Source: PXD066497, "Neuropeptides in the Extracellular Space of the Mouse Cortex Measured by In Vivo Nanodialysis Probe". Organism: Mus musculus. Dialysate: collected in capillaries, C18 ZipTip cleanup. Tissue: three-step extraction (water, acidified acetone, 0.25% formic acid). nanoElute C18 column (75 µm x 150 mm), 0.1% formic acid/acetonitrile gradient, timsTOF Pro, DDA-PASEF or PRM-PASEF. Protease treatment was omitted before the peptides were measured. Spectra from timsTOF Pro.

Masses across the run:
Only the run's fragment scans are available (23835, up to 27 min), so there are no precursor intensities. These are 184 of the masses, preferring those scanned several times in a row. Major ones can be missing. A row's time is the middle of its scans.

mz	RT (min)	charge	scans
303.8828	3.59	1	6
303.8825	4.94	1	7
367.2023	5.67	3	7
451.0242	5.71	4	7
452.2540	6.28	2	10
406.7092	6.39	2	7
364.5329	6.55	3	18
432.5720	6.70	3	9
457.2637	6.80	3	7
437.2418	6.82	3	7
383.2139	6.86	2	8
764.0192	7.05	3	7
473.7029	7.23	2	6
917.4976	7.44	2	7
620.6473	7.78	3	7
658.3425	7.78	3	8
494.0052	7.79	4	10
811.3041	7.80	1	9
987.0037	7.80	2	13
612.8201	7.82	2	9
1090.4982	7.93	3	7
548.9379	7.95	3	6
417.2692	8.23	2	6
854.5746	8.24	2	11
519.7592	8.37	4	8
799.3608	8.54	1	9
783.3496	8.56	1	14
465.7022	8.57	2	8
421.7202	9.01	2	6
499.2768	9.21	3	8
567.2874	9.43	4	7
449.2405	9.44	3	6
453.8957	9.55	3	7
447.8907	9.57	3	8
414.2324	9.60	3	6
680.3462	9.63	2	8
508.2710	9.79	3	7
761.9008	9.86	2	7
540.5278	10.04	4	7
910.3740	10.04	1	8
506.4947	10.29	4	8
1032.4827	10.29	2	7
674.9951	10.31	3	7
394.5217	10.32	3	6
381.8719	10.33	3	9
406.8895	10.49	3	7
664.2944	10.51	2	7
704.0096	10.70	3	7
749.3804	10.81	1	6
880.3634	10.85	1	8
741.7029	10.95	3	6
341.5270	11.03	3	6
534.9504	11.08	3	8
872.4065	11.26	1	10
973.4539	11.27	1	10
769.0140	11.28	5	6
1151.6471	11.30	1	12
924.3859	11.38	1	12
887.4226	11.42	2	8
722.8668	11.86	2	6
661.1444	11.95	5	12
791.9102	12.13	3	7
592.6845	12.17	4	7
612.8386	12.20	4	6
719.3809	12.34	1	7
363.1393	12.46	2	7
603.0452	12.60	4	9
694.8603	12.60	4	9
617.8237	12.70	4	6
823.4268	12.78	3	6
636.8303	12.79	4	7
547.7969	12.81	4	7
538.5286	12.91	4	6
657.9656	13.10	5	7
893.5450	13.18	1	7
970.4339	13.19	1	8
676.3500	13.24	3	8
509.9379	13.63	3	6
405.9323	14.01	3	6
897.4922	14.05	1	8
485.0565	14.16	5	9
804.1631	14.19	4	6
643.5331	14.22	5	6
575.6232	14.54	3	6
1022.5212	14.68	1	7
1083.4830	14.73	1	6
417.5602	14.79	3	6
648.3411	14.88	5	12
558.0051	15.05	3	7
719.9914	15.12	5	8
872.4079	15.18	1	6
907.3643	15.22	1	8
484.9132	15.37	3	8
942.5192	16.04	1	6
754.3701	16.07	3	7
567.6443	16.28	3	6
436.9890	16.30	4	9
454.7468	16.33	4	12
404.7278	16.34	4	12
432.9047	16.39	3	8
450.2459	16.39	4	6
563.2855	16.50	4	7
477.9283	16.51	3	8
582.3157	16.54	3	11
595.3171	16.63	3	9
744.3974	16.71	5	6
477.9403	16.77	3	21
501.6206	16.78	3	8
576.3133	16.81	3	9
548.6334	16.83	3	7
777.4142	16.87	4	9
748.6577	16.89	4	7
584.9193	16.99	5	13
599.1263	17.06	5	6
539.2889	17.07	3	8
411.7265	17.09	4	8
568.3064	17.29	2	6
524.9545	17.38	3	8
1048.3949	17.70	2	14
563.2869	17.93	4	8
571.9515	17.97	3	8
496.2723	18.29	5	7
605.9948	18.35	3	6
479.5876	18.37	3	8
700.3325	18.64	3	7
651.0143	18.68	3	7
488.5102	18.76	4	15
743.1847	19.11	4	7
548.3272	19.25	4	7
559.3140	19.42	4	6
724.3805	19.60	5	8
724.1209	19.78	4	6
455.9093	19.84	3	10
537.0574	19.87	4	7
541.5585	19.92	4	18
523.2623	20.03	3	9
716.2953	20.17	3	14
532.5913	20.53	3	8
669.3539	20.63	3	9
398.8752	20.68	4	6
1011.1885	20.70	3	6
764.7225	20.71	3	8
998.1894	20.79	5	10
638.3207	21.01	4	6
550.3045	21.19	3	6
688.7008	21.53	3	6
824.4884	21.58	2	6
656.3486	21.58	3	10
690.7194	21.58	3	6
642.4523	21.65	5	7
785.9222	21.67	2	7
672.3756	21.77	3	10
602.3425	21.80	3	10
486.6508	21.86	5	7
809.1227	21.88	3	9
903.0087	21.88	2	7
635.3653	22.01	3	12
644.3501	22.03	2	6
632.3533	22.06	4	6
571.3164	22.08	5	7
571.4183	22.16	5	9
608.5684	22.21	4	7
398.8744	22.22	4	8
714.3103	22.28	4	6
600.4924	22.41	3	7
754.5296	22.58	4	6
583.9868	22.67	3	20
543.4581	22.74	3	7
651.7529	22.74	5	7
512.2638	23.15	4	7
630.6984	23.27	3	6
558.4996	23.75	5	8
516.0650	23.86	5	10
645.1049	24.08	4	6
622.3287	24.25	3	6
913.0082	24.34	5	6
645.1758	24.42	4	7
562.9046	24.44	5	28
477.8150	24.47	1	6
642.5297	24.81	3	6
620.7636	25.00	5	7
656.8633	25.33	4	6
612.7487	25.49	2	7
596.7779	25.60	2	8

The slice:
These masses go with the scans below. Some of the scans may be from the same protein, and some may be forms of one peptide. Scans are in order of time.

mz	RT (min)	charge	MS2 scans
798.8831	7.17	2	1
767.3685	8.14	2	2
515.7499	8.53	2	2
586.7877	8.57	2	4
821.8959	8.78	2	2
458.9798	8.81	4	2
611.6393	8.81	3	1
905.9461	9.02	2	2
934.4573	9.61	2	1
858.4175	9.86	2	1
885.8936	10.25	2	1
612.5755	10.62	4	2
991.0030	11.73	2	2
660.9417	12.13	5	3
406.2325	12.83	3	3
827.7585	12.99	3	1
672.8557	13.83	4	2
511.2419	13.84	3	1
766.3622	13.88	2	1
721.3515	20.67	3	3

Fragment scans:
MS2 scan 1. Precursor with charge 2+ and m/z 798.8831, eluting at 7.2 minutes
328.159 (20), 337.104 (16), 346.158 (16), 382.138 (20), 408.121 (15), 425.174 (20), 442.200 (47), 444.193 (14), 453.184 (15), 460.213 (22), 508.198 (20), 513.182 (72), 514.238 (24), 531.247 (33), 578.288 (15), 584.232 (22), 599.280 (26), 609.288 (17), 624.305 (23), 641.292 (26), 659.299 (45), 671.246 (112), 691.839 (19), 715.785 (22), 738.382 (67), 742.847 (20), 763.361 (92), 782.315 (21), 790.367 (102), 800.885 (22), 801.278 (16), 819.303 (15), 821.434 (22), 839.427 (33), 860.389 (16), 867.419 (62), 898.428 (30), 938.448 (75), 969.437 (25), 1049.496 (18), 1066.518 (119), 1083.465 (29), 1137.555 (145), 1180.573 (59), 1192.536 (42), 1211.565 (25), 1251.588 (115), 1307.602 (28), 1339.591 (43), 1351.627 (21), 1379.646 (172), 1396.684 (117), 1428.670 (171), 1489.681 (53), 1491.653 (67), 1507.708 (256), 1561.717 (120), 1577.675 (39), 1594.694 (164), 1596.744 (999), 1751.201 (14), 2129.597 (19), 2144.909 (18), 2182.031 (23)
Fragment assignments:
460.213 y4
531.247 y5
659.299 y6
1428.670 y14
763.361 y15²⁺
738.382 b8
867.419 b9
938.448 b10
1066.518 b11
1137.555 b12
1251.588 b13
1379.646 b14
1507.708 b15
328.159 y3-H2O
442.200 y4-H2O
1049.496 b11-NH3
1489.681 b15-H2O
839.427 a9
790.367 parent-NH3²⁺
1596.744 parent
Candidate: APPGSKEAEAQANQQA, very high
Protein: Adapter Sh3bgrl (Sh3bgrl, Q9JJU8)

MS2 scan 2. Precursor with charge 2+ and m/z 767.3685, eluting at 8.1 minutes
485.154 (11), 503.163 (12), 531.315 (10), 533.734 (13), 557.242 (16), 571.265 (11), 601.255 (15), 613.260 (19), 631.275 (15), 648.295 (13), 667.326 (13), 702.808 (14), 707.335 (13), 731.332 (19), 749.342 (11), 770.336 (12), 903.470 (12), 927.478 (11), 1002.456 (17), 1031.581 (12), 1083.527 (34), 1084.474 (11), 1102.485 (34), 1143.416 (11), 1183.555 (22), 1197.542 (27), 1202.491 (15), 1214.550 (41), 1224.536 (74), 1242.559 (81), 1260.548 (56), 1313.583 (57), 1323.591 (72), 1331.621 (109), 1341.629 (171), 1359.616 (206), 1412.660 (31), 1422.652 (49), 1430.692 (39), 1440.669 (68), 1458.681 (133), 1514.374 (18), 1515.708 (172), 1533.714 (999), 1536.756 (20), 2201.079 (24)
Fragment assignments:
531.315 y6
903.470 y9
1031.581 y10
503.163 b4
1102.485 b9
1260.548 b11
1359.616 b12
1458.681 b13
485.154 b4-H2O
1084.474 b9-H2O
1242.559 b11-H2O
1341.629 b12-H2O
1440.669 b13-H2O
1331.621 a12
1430.692 a13
1533.714 parent
Candidate: EEEDKKEDVGTVVG, very high
Protein: Endoplasmic reticulum chaperone BiP (Hspa5, P20029)

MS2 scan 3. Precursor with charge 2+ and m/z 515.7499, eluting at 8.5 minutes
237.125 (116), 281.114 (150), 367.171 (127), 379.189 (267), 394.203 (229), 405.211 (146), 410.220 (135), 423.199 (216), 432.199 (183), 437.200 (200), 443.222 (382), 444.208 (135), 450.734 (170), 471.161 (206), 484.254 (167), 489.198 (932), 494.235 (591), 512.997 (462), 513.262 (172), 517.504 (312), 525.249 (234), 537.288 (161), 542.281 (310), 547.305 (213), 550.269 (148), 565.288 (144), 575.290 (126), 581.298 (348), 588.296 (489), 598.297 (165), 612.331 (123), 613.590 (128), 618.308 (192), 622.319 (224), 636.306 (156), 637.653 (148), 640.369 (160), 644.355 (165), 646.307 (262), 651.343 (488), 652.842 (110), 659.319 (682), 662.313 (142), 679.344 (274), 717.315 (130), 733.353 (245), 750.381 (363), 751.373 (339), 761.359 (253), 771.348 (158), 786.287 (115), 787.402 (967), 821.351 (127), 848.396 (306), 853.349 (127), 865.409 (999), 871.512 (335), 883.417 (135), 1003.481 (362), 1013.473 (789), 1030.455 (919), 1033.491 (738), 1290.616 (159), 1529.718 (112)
Fragment assignments:
281.114 y2
489.198 y4
659.319 y6
787.402 y7
394.203 y7²⁺
443.222 b4
542.281 b5
679.344 b6
750.381 b7
865.409 b8
662.313 b6-NH3
733.353 b7-NH3
848.396 b8-NH3
Candidate: NEKAVHADF, very high
Protein: COP9 signalosome complex subunit 9 (Cops9, Q3U898)

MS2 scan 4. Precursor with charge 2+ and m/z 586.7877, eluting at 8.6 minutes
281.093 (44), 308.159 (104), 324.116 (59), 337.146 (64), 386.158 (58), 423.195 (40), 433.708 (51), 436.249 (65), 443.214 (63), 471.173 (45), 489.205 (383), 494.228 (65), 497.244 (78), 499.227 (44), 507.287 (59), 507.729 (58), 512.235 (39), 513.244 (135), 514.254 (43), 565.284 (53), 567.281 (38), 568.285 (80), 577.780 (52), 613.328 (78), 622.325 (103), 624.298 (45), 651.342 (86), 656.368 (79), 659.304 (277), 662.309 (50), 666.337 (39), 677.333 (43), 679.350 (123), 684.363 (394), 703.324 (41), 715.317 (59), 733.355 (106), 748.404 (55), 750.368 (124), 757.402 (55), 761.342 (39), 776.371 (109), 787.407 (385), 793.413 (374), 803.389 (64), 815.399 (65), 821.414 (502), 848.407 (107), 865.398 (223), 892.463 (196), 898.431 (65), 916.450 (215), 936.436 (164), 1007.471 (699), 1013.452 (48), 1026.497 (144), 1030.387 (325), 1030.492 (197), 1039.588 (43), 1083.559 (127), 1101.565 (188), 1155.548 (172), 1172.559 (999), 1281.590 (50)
Relative to scan 3, the neutral mass is about 142.08 Da heavier. The peaks in common include scan 3's y4, y6 and y7. Moved by the same mass: that scan's b5 to 684.363 (b7 here), b6 to 821.414 (b8 here), b7 to 892.463 (b9 here), b8 to 1007.471 (b10 here).
Fragment assignments:
489.205 y4
659.304 y6
787.407 y7
916.450 y8
1030.492 y9
386.158 b4
514.254 b5
684.363 b7
821.414 b8
892.463 b9
1007.471 b10
898.431 y8-H2O
1013.452 y9-NH3
497.244 b5-NH3
567.281 b6-H2O
656.368 a7
577.780 parent-H2O²⁺
1172.559 parent
423.195 int(VHAD)
Candidate: AANEKAVHADF, very high
Protein: COP9 signalosome complex subunit 9 (Cops9, Q3U898)

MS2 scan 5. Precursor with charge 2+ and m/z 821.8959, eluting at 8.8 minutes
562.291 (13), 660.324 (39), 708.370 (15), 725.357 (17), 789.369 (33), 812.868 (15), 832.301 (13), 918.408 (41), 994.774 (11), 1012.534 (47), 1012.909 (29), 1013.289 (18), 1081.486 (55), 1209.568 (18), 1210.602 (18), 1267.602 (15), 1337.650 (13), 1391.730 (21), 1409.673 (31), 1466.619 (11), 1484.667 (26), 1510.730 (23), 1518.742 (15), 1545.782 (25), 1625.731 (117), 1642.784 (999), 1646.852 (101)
Fragment assignments:
789.369 y7
918.408 y8
1081.486 y9
1209.568 y10
1337.650 y11
562.291 b5
725.357 b6
1267.602 b10
1409.673 b12
1510.730 b13
660.324 y11-H2O²⁺
1642.784 parent
Candidate: SAFQKYEEQRAATN, high
Protein: Acetyl-coenzyme A synthetase 2-like, mitochondrial (Acss1, Q99NB1)

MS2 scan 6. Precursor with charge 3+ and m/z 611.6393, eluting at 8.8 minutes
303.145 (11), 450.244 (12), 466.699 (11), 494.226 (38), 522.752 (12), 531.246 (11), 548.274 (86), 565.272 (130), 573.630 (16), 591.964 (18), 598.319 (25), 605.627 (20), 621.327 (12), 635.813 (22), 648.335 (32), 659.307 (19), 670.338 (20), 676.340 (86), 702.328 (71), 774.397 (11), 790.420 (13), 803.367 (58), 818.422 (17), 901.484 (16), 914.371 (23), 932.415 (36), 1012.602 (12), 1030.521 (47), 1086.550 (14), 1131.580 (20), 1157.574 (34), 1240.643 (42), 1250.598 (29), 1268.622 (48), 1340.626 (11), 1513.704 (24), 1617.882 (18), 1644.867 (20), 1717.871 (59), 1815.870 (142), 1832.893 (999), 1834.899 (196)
Fragment assignments:
494.226 y4
565.272 y5
702.328 y6
803.367 y7
932.415 y8
1157.574 y10
1513.704 y13
548.274 b4
676.340 b5
901.484 b7
1030.521 b8
1131.580 b9
1268.622 b10
670.338 b11²⁺
303.145 b2-NH3
531.246 b4-NH3
659.307 b5-NH3
1250.598 b10-H2O
1240.643 a10
605.627 parent-H2O³⁺
1832.893 parent
Candidate: YRIDQPKETHAFGRD, very high
Protein: Ester hydrolase C11orf54 homolog (Q91V76)

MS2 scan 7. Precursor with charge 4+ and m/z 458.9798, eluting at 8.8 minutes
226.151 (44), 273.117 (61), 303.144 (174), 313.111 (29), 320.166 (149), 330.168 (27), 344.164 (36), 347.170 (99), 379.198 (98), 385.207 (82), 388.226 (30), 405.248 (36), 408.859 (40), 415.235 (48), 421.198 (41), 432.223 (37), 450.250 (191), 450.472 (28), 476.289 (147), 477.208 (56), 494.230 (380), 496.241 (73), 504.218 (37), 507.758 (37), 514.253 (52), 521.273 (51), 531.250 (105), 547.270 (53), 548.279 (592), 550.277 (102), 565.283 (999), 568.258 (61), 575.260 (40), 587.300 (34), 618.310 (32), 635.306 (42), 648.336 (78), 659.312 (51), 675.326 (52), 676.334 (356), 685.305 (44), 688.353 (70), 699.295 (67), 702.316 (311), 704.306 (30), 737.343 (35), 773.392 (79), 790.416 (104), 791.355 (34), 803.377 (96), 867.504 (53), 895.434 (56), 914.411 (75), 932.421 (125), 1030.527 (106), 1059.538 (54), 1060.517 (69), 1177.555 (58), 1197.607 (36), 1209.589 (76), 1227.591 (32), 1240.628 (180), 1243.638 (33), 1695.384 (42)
Same neutral mass as scan 6, at another charge and at about the same time. Recurring here: scan 6's b4, b5, b8, y4, y5, y7 and y8.
Fragment assignments:
347.170 y3
494.230 y4
565.283 y5
803.377 y7
932.421 y8
1060.517 y9
320.166 b2
548.279 b4
676.334 b5
773.392 b6
1030.527 b8
273.117 y2-NH3
477.208 y4-NH3
547.270 y5-H2O
685.305 y6-NH3
914.411 y8-H2O
303.144 b2-NH3
531.250 b4-NH3
659.312 b5-NH3
Candidate: YRIDQPKETHAFGRD, very high
Protein: Ester hydrolase C11orf54 homolog (Q91V76)

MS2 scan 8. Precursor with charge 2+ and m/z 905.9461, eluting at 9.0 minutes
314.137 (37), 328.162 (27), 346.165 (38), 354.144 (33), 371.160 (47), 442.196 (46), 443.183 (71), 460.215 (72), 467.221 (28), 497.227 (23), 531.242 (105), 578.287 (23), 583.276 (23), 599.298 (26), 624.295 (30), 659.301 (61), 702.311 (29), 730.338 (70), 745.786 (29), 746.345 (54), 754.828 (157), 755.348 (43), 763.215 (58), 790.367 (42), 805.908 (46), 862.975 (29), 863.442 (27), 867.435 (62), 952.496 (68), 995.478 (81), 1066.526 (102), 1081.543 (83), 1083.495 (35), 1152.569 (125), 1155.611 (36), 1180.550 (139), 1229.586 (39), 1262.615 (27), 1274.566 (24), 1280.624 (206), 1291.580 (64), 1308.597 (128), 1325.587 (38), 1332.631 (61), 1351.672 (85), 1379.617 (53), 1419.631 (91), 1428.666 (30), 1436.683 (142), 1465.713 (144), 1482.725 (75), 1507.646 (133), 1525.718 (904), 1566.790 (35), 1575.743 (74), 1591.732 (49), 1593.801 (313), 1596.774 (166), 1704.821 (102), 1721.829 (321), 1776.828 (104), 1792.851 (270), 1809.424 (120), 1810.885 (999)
Relative to scan 1, this peptide measures about 214.13 Da heavier. Shared peaks include that scan's y4, y5, y6 and y14. Shifted by that mass: scan 1's b8 to 952.496 (b10 here), b9 to 1081.543 (b11 here), b10 to 1152.569 (b12 here), b11 to 1280.624 (b13 here), b12 to 1351.672 (b14 here).
Fragment assignments:
346.165 y3
460.215 y4
531.242 y5
659.301 y6
730.338 y7
1274.566 y12
1428.666 y14
1525.718 y15
1596.774 y16
952.496 b10
1081.543 b11
1152.569 b12
1280.624 b13
1351.672 b14
1465.713 b15
1593.801 b16
1721.829 b17
443.183 y4-NH3
790.367 y16-NH3²⁺
863.442 b9-H2O
1262.615 b13-H2O
1575.743 b16-H2O
1704.821 b17-NH3
1810.885 parent
Candidate: LTAPPGSKEAEAQANQQA, very high
Protein: Adapter Sh3bgrl (Sh3bgrl, Q9JJU8)

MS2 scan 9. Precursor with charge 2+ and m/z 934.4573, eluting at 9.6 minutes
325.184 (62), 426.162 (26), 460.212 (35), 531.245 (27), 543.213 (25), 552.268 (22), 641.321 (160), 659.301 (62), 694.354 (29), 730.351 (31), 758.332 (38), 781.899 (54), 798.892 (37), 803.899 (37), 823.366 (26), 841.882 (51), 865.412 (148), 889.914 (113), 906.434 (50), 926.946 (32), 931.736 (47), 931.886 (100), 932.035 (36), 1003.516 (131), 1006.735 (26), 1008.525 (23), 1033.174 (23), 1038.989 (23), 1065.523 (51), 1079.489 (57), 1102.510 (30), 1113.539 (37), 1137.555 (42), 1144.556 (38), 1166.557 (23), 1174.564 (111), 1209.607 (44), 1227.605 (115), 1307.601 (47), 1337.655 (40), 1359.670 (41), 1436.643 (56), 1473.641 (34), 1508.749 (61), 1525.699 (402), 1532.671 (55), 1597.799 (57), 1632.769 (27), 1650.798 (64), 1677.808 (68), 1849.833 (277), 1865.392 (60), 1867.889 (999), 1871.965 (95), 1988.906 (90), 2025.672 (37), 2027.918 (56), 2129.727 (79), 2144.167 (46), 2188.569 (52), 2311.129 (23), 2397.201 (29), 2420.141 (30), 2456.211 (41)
Against scan 8, the neutral mass is about 57.02 Da heavier. The peaks in common include scan 8's y4, y5, y6, y7 and y15. Moved by the same mass: that scan's b12 to 1209.607 (b13 here), b13 to 1337.655 (b14 here), b16 to 1650.798 (b17 here).
Fragment assignments:
460.212 y4
531.245 y5
659.301 y6
730.351 y7
1525.699 y15
798.892 y16²⁺
1209.607 b13
1337.655 b14
1650.798 b17
889.914 b18²⁺
325.184 b4-H2O
1632.769 b17-H2O
Candidate: GLTAPPGSKEAEAQANQQA, high
Protein: Adapter Sh3bgrl (Sh3bgrl, Q9JJU8)

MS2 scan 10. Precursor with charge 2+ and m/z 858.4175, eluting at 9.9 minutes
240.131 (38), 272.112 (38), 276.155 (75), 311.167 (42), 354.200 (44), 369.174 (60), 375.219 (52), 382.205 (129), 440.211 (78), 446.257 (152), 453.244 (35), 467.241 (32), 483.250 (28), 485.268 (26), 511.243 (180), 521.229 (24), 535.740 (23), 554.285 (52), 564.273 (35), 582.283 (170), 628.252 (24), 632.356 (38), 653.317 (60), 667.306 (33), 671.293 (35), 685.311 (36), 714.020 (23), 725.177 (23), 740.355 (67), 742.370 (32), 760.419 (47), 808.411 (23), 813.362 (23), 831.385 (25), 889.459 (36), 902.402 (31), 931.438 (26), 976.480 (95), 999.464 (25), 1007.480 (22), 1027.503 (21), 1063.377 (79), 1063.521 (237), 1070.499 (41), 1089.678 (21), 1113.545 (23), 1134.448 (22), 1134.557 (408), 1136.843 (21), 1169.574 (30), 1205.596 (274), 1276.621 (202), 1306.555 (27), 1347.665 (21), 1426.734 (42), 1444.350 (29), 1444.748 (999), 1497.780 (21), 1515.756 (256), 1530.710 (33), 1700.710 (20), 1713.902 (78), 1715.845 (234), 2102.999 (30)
Fragment assignments:
276.155 y2
375.219 y3
446.257 y4
632.356 y6
760.419 y7
889.459 y8
976.480 y9
1063.521 y10
1134.557 y11
1205.596 y12
1276.621 y13
1347.665 y14
1515.756 y16
369.174 b4
440.211 b5
511.243 b6
582.283 b7
653.317 b8
740.355 b9
1426.734 y15-H2O
564.273 b7-H2O
483.250 a6
240.131 int(APA)
311.167 int(APAA)
382.205 int(PAAAA)
Candidate: AEAPAAAASSEQSVAVKE, very high
Protein: Brain acid soluble protein 1 (Basp1, Q91XV3)

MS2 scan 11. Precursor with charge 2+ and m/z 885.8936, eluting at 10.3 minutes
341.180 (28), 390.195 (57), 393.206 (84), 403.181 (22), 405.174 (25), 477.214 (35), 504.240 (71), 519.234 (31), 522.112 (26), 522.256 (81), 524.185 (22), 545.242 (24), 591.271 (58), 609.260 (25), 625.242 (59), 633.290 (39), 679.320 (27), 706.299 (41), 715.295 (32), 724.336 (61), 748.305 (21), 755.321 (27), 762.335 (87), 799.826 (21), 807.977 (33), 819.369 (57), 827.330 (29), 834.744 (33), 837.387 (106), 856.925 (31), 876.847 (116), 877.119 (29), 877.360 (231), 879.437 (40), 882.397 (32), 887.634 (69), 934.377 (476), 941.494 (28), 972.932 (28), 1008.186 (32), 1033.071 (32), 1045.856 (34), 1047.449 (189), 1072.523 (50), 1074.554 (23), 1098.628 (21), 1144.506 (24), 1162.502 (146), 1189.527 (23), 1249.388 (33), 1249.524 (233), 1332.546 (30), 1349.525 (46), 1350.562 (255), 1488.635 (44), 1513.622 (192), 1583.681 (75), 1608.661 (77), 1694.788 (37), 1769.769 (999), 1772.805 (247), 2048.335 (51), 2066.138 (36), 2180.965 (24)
Fragment assignments:
633.290 y6
762.335 y7
877.360 y8
934.377 y9
1047.449 y10
1162.502 y11
1249.524 y12
1350.562 y13
1513.622 y14
522.256 b5
837.387 b8
1144.506 y11-H2O
1332.546 y13-H2O
748.305 y14-H2O²⁺
504.240 b5-H2O
591.271 b6-H2O
706.299 b7-H2O
819.369 b8-H2O
Candidate: VSAYTSDLGDENERASG, very high
Protein: Serine hydrolase RBBP9 (Rbbp9, O88851)

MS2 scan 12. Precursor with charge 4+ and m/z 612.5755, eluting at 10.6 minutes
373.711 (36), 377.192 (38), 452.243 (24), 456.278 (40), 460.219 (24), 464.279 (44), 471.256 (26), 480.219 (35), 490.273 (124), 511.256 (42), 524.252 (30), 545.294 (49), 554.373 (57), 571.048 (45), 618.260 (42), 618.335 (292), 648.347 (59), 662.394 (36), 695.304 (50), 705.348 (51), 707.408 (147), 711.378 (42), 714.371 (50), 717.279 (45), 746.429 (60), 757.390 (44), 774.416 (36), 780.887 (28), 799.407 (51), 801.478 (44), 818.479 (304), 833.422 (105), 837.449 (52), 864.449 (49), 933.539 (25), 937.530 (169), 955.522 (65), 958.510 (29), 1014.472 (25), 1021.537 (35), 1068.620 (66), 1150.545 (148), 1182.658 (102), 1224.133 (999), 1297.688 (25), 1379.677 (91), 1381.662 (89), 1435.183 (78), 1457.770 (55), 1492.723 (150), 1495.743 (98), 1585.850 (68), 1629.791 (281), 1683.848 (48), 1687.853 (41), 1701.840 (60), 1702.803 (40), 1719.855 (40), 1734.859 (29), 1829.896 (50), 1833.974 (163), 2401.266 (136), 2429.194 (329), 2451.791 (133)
Fragment assignments:
377.192 y3
490.273 y4
618.335 y5
746.429 y6
373.711 y6²⁺
1021.537 y9
1492.723 y13
1629.791 y14
818.479 b7
955.522 b8
1068.620 b9
1182.658 b10
1297.688 b11
757.390 b13²⁺
1701.840 b15
937.530 b8-H2O
705.348 b12-NH3²⁺
1495.743 b13-H2O
799.407 b14-NH3²⁺
1683.848 b15-H2O
1224.133 parent²⁺
480.219 int(HLND)
Candidate: ALRFTTKHLNDESTSKQIRAM, very high
Protein: CYFIP-related Rac1 interactor A (Cyria, Q8BHZ0)

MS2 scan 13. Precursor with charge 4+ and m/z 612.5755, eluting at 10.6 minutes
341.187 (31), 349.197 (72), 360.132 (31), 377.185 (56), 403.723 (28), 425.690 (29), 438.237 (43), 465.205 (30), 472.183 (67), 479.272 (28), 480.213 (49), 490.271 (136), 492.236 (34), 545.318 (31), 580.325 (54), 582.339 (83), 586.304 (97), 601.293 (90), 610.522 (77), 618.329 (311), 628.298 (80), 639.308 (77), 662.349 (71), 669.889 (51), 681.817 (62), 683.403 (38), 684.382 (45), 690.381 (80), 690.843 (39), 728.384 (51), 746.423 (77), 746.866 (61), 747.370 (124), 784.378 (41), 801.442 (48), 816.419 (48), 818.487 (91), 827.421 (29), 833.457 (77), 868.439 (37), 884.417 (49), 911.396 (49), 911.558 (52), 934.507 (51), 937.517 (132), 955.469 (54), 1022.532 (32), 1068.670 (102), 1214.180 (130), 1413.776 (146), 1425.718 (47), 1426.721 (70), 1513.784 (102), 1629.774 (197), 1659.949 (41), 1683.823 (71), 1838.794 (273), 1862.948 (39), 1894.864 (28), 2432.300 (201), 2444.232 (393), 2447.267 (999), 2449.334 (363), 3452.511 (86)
Same precursor as scan 12 and at about the same time. Shared peaks include scan 12's b7, y3, y4, y5, y6 and y14.
Fragment assignments:
377.185 y3
490.271 y4
618.329 y5
746.423 y6
833.457 y7
934.507 y8
341.187 y9³⁺
746.866 y13²⁺
1629.774 y14
690.381 b6
818.487 b7
1426.721 b12
1513.784 b13
601.293 y5-NH3
816.419 y7-NH3
681.817 y12-NH3²⁺
801.442 b7-NH3
937.517 b8-H2O
1683.823 b15-H2O
480.213 int(HLND)
Candidate: ALRFTTKHLNDESTSKQIRAM, high
Protein: CYFIP-related Rac1 interactor A (Cyria, Q8BHZ0)

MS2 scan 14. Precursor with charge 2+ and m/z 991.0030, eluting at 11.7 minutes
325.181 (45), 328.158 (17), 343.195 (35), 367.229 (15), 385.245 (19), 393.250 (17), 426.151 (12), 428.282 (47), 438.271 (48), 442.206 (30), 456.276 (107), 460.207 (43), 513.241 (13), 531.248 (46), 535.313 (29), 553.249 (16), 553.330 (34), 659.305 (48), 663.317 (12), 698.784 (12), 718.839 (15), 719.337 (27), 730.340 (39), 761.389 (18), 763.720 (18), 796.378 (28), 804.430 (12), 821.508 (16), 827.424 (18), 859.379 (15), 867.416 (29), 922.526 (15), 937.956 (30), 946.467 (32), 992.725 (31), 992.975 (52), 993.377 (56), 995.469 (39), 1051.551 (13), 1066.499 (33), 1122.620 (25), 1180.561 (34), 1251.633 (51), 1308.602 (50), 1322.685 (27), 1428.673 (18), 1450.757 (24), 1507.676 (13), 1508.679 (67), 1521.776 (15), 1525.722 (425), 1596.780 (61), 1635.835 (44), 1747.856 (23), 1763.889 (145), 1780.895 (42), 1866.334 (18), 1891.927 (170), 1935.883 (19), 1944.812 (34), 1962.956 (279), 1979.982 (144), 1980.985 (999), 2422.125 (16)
Against scan 9, the neutral mass is about 113.09 Da heavier. The peaks in common include that scan's y4, y5, y6, y7 and y15. Moved by the same mass, divided by the ion's charge: scan 9's b13 to 1322.685 (b14 here), b14 to 1450.757 (b15 here), b17 to 1763.889 (b18 here), b18²⁺ to 946.467 (b19²⁺ here).
Fragment assignments:
460.207 y4
531.248 y5
659.305 y6
730.340 y7
859.379 y8
1428.673 y14
1525.722 y15
1596.780 y16
385.245 b4
456.276 b5
553.330 b6
922.526 b10
1051.551 b11
1122.620 b12
1251.633 b13
1322.685 b14
1450.757 b15
1521.776 b16
761.389 b16²⁺
1635.835 b17
1763.889 b18
1891.927 b19
946.467 b19²⁺
328.158 y3-H2O
1507.676 y15-H2O
1508.679 y15-NH3
367.229 b4-H2O
438.271 b5-H2O
535.313 b6-H2O
937.956 b19-NH3²⁺
428.282 a5
1980.985 parent
343.195 int(GLTA)
Candidate: LGLTAPPGSKEAEAQANQQA, very high
Protein: Adapter Sh3bgrl (Sh3bgrl, Q9JJU8)

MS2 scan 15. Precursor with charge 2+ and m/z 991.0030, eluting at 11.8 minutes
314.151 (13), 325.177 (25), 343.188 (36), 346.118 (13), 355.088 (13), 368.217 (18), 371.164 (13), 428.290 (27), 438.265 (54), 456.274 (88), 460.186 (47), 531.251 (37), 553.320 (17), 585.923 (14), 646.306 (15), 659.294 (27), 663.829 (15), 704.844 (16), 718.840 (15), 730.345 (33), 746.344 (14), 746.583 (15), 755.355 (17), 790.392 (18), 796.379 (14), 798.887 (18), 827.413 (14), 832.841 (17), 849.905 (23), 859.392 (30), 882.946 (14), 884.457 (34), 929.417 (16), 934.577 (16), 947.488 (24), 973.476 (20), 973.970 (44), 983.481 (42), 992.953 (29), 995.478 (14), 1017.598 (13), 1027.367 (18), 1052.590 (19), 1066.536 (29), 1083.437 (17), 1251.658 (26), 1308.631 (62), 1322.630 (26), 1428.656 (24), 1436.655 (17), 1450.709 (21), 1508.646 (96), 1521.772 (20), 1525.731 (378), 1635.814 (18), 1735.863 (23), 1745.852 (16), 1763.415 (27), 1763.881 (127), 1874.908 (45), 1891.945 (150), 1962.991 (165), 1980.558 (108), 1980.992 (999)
Same precursor as scan 14 and at about the same time. The peaks in common include scan 14's b17, b18, b19, y5, y7, y8, y14 and y15.
Fragment assignments:
531.251 y5
730.345 y7
859.392 y8
1428.656 y14
1525.731 y15
798.887 y16²⁺
456.274 b5
1251.658 b13
1521.772 b16
1635.814 b17
1763.881 b18
1891.945 b19
438.265 b5-H2O
1745.852 b18-H2O
1874.908 b19-NH3
1980.992 parent
371.164 int(NQQ)
Candidate: LGLTAPPGSKEAEAQANQQA, very high
Protein: Adapter Sh3bgrl (Sh3bgrl, Q9JJU8)

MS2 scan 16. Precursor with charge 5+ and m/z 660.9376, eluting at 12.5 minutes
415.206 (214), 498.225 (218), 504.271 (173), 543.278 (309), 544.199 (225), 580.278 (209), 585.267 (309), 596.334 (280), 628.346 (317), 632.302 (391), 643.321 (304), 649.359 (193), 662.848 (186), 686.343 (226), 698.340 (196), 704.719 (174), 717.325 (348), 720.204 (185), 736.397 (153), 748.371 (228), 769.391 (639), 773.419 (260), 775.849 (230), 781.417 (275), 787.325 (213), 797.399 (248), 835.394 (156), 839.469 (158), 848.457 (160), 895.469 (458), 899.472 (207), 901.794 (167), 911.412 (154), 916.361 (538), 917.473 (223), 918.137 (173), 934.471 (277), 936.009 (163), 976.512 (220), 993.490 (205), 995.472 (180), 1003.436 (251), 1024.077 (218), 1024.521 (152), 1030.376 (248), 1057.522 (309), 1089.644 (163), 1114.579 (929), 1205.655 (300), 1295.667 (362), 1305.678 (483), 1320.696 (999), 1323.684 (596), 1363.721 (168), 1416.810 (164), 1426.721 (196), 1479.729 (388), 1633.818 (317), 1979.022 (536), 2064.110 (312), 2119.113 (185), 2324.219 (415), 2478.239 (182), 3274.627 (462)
Fragment assignments: -
Candidate: unknown

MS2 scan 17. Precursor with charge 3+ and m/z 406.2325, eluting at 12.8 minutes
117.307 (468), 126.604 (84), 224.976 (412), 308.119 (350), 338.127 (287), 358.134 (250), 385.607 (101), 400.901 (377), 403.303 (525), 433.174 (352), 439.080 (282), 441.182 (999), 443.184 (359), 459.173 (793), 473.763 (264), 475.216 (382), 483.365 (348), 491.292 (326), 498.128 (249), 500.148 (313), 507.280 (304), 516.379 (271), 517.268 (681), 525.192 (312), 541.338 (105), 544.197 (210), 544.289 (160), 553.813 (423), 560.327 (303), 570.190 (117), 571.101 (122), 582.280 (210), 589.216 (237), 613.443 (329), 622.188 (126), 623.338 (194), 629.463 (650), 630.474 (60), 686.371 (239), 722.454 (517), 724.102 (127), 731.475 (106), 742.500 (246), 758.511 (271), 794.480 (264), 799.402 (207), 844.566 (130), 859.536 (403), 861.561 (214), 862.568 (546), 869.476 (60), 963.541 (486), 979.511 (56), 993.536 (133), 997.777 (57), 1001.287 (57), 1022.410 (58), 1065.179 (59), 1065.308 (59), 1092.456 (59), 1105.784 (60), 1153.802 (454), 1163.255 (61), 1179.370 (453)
Fragment assignments: -
Candidate: not identified

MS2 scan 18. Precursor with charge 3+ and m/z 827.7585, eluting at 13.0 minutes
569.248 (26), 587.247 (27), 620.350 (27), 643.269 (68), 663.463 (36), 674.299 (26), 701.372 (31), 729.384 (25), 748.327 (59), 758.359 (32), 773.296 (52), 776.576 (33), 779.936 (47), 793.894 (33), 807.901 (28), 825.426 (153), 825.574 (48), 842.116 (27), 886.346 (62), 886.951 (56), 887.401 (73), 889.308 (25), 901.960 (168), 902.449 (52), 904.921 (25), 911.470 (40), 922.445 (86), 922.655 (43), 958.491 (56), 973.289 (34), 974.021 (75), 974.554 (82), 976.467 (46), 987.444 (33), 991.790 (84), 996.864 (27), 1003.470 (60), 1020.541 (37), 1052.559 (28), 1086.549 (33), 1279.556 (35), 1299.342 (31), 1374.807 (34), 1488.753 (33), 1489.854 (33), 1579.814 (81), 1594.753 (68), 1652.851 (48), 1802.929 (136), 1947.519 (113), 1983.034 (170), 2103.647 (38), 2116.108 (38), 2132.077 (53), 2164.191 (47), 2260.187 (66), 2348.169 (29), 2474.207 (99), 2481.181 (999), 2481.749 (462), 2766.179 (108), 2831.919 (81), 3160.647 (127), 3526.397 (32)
Fragment assignments: -
Candidate: no peptide assigned

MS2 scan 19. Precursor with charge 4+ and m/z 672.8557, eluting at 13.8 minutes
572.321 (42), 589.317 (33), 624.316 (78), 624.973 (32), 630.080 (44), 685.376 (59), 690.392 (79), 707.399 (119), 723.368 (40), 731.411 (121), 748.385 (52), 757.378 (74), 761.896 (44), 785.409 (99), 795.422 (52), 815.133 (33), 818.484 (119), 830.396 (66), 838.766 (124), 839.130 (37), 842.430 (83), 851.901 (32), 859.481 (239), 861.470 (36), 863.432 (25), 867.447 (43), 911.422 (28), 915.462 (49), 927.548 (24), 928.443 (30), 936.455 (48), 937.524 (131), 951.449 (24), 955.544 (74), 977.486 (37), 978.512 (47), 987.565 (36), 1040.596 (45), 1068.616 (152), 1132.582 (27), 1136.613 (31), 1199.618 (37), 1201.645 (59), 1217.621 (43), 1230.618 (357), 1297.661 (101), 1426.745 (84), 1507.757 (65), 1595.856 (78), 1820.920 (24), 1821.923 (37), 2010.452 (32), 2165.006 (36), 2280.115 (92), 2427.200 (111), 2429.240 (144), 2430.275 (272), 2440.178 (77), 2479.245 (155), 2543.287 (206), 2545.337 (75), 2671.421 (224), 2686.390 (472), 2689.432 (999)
Against scan 12, the neutral mass is about 241.12 Da heavier. Shared peaks include scan 12's b7, b8, b9 and b13²⁺. Moved by the same mass: that scan's y4 to 731.411 (y6 here), y6 to 987.565 (y8 here).
Fragment assignments:
731.411 y6
859.481 y7
987.565 y8
867.447 y15²⁺
624.316 y16³⁺
690.392 b6
818.484 b7
955.544 b8
1068.616 b9
1426.745 b12
757.378 b13²⁺
915.462 b16²⁺
2429.240 b21
572.321 b5-NH3
937.524 b8-H2O
748.385 b13-H2O²⁺
842.430 b15-H2O²⁺
927.548 a8
Candidate: ALRFTTKHLNDESTSKQIRAMLQ, high
Protein: CYFIP-related Rac1 interactor A (Cyria, Q8BHZ0)

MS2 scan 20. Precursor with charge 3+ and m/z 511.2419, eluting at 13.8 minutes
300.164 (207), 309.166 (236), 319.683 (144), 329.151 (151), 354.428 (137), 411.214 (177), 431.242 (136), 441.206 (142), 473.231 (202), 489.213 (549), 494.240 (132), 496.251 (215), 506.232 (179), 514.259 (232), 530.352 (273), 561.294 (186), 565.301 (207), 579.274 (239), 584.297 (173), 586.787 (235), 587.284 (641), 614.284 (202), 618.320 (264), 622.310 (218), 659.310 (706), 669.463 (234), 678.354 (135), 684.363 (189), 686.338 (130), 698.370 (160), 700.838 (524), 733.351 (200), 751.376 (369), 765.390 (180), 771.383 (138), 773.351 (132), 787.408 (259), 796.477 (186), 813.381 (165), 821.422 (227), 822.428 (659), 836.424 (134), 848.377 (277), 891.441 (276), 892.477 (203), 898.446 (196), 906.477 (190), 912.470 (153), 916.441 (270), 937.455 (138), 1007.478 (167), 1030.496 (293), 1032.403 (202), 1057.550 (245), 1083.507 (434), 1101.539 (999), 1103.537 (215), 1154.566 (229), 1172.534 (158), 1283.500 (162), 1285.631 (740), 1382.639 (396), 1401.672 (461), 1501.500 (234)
Against scan 4, this peptide measures about 359.14 Da heavier. Shared peaks include scan 4's y4, y6, y7, y8 and y9.
Fragment assignments:
489.213 y4
659.310 y6
787.408 y7
916.441 y8
1030.496 y9
1101.539 y10
586.787 y11²⁺
1285.631 y12
700.838 y13²⁺
898.446 y8-H2O
1083.507 y10-H2O
1154.566 y11-H2O
Candidate: MDLAANEKAVHADF, very high
Protein: COP9 signalosome complex subunit 9 (Cops9, Q3U898)

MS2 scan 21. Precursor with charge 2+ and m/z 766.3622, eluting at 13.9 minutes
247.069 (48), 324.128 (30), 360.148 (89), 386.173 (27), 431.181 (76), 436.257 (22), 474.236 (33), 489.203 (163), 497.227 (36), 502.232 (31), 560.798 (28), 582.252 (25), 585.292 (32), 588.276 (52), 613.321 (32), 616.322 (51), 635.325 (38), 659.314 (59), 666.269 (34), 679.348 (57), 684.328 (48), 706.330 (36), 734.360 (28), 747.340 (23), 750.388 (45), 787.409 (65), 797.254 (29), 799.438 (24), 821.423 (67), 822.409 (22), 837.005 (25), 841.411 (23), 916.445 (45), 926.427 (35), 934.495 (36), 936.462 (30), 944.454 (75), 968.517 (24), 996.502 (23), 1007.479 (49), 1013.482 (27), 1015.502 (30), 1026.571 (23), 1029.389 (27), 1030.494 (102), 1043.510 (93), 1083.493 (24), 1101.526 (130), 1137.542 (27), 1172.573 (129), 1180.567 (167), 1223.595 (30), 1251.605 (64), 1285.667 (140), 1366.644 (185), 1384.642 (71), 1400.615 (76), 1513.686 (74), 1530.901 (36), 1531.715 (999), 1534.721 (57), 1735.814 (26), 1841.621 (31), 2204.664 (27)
Same neutral mass as scan 20, in a different charge state and at about the same time. The peaks in common include scan 20's y4, y6, y7, y8, y9 and y10.
Fragment assignments:
489.203 y4
588.276 y5
659.314 y6
787.409 y7
916.445 y8
1030.494 y9
1101.526 y10
1172.573 y11
1285.667 y12
502.232 b5
944.454 b9
1043.510 b10
1180.567 b11
1251.605 b12
1366.644 b13
1013.482 y9-NH3
926.427 b9-H2O
474.236 a5
1531.715 parent
324.128 int(HAD)
Candidate: MDLAANEKAVHADF, very high
Protein: COP9 signalosome complex subunit 9 (Cops9, Q3U898)

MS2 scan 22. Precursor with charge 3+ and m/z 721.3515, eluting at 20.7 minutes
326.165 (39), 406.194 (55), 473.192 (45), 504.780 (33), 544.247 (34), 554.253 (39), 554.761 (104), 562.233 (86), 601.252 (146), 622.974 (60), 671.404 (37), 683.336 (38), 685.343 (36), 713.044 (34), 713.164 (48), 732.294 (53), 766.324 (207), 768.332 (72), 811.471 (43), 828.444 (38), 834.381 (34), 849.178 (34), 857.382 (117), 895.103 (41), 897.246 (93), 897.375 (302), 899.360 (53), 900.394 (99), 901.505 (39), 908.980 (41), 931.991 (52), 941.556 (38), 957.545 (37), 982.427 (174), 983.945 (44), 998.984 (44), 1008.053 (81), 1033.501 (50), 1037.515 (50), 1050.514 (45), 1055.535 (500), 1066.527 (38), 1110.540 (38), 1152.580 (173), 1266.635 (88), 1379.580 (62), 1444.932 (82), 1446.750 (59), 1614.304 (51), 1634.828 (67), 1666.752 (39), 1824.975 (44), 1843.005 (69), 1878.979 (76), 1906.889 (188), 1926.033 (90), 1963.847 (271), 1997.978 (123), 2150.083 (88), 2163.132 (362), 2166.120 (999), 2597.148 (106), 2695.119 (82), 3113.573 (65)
Fragment assignments:
766.324 y6
897.375 y7
554.253 y9²⁺
1906.889 y16
811.471 b8
1055.535 b10
1152.580 b11
998.984 b18²⁺
1037.515 b10-H2O
683.336 int(PIMGFH)
Candidate: VVGQLKADEDPIMGFHQMF, high
Protein: Nuclear transport factor 2 (Nutf2, P61971)

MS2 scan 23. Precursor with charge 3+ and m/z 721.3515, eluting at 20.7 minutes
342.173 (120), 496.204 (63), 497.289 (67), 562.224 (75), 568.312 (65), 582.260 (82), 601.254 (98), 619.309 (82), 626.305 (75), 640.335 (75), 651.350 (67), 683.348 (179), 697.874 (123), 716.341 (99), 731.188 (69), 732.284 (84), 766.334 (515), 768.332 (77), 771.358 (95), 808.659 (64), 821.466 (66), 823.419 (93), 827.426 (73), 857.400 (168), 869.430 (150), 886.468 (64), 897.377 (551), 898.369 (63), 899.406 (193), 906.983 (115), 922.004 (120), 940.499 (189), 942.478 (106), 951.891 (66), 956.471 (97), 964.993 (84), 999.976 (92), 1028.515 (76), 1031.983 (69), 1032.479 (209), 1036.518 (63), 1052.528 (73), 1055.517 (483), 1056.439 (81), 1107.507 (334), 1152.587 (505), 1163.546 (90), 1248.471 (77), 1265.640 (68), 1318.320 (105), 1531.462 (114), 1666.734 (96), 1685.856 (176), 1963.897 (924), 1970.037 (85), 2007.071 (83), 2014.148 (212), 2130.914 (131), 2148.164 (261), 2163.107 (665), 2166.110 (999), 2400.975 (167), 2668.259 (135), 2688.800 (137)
Same precursor as scan 22 and at about the same time. The peaks in common include scan 22's b10, b11, y6 and y7.
Fragment assignments:
766.334 y6
897.377 y7
1107.507 y9
1963.897 y17
1031.983 y18²⁺
940.499 b9
1055.517 b10
1152.587 b11
869.430 b16²⁺
Candidate: VVGQLKADEDPIMGFHQMF, high
Protein: Nuclear transport factor 2 (Nutf2, P61971)

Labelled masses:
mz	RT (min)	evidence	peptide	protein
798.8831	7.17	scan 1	APPGSKEAEAQANQQA	Sh3bgrl
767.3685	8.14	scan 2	EEEDKKEDVGTVVG	Hspa5
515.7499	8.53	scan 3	NEKAVHADF	Cops9
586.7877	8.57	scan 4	AANEKAVHADF	Cops9
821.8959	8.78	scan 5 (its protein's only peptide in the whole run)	SAFQKYEEQRAATN	Acss1 (rests on one peptide)
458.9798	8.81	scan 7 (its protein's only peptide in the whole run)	YRIDQPKETHAFGRD	Ester hydrolase C11orf54 homolog (Q91V76) (rests on one peptide)
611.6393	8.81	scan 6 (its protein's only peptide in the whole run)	YRIDQPKETHAFGRD	Ester hydrolase C11orf54 homolog (Q91V76) (rests on one peptide)
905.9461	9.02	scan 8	LTAPPGSKEAEAQANQQA	Sh3bgrl
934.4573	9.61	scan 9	GLTAPPGSKEAEAQANQQA	Sh3bgrl
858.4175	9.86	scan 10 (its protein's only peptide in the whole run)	AEAPAAAASSEQSVAVKE	Basp1 (rests on one peptide)
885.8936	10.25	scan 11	VSAYTSDLGDENERASG	Rbbp9
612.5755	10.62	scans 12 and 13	ALRFTTKHLNDESTSKQIRAM	Cyria
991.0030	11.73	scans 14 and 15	LGLTAPPGSKEAEAQANQQA	Sh3bgrl
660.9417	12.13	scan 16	unknown	-
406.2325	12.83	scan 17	unknown	-
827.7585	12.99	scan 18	unknown	-
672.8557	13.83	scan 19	ALRFTTKHLNDESTSKQIRAMLQ	Cyria
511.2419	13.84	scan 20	MDLAANEKAVHADF	Cops9
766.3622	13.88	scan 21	MDLAANEKAVHADF	Cops9
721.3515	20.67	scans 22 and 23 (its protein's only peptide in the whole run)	VVGQLKADEDPIMGFHQMF	Nutf2 (rests on one peptide)

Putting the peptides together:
- Scans 1, 8, 9, 14 and 15: 4 peptides of Adapter Sh3bgrl (Sh3bgrl, Q9JJU8). These scans cover residues 95-114 of its 114 residues.
- Scans 3, 4, 20 and 21: 3 peptides of COP9 signalosome complex subunit 9 (Cops9, Q3U898). These scans cover residues 30-43 of its 57 residues.
- Scans 12, 13 and 19: 2 peptides of CYFIP-related Rac1 interactor A (Cyria, Q8BHZ0). These scans cover residues 301-323 of its 323 residues.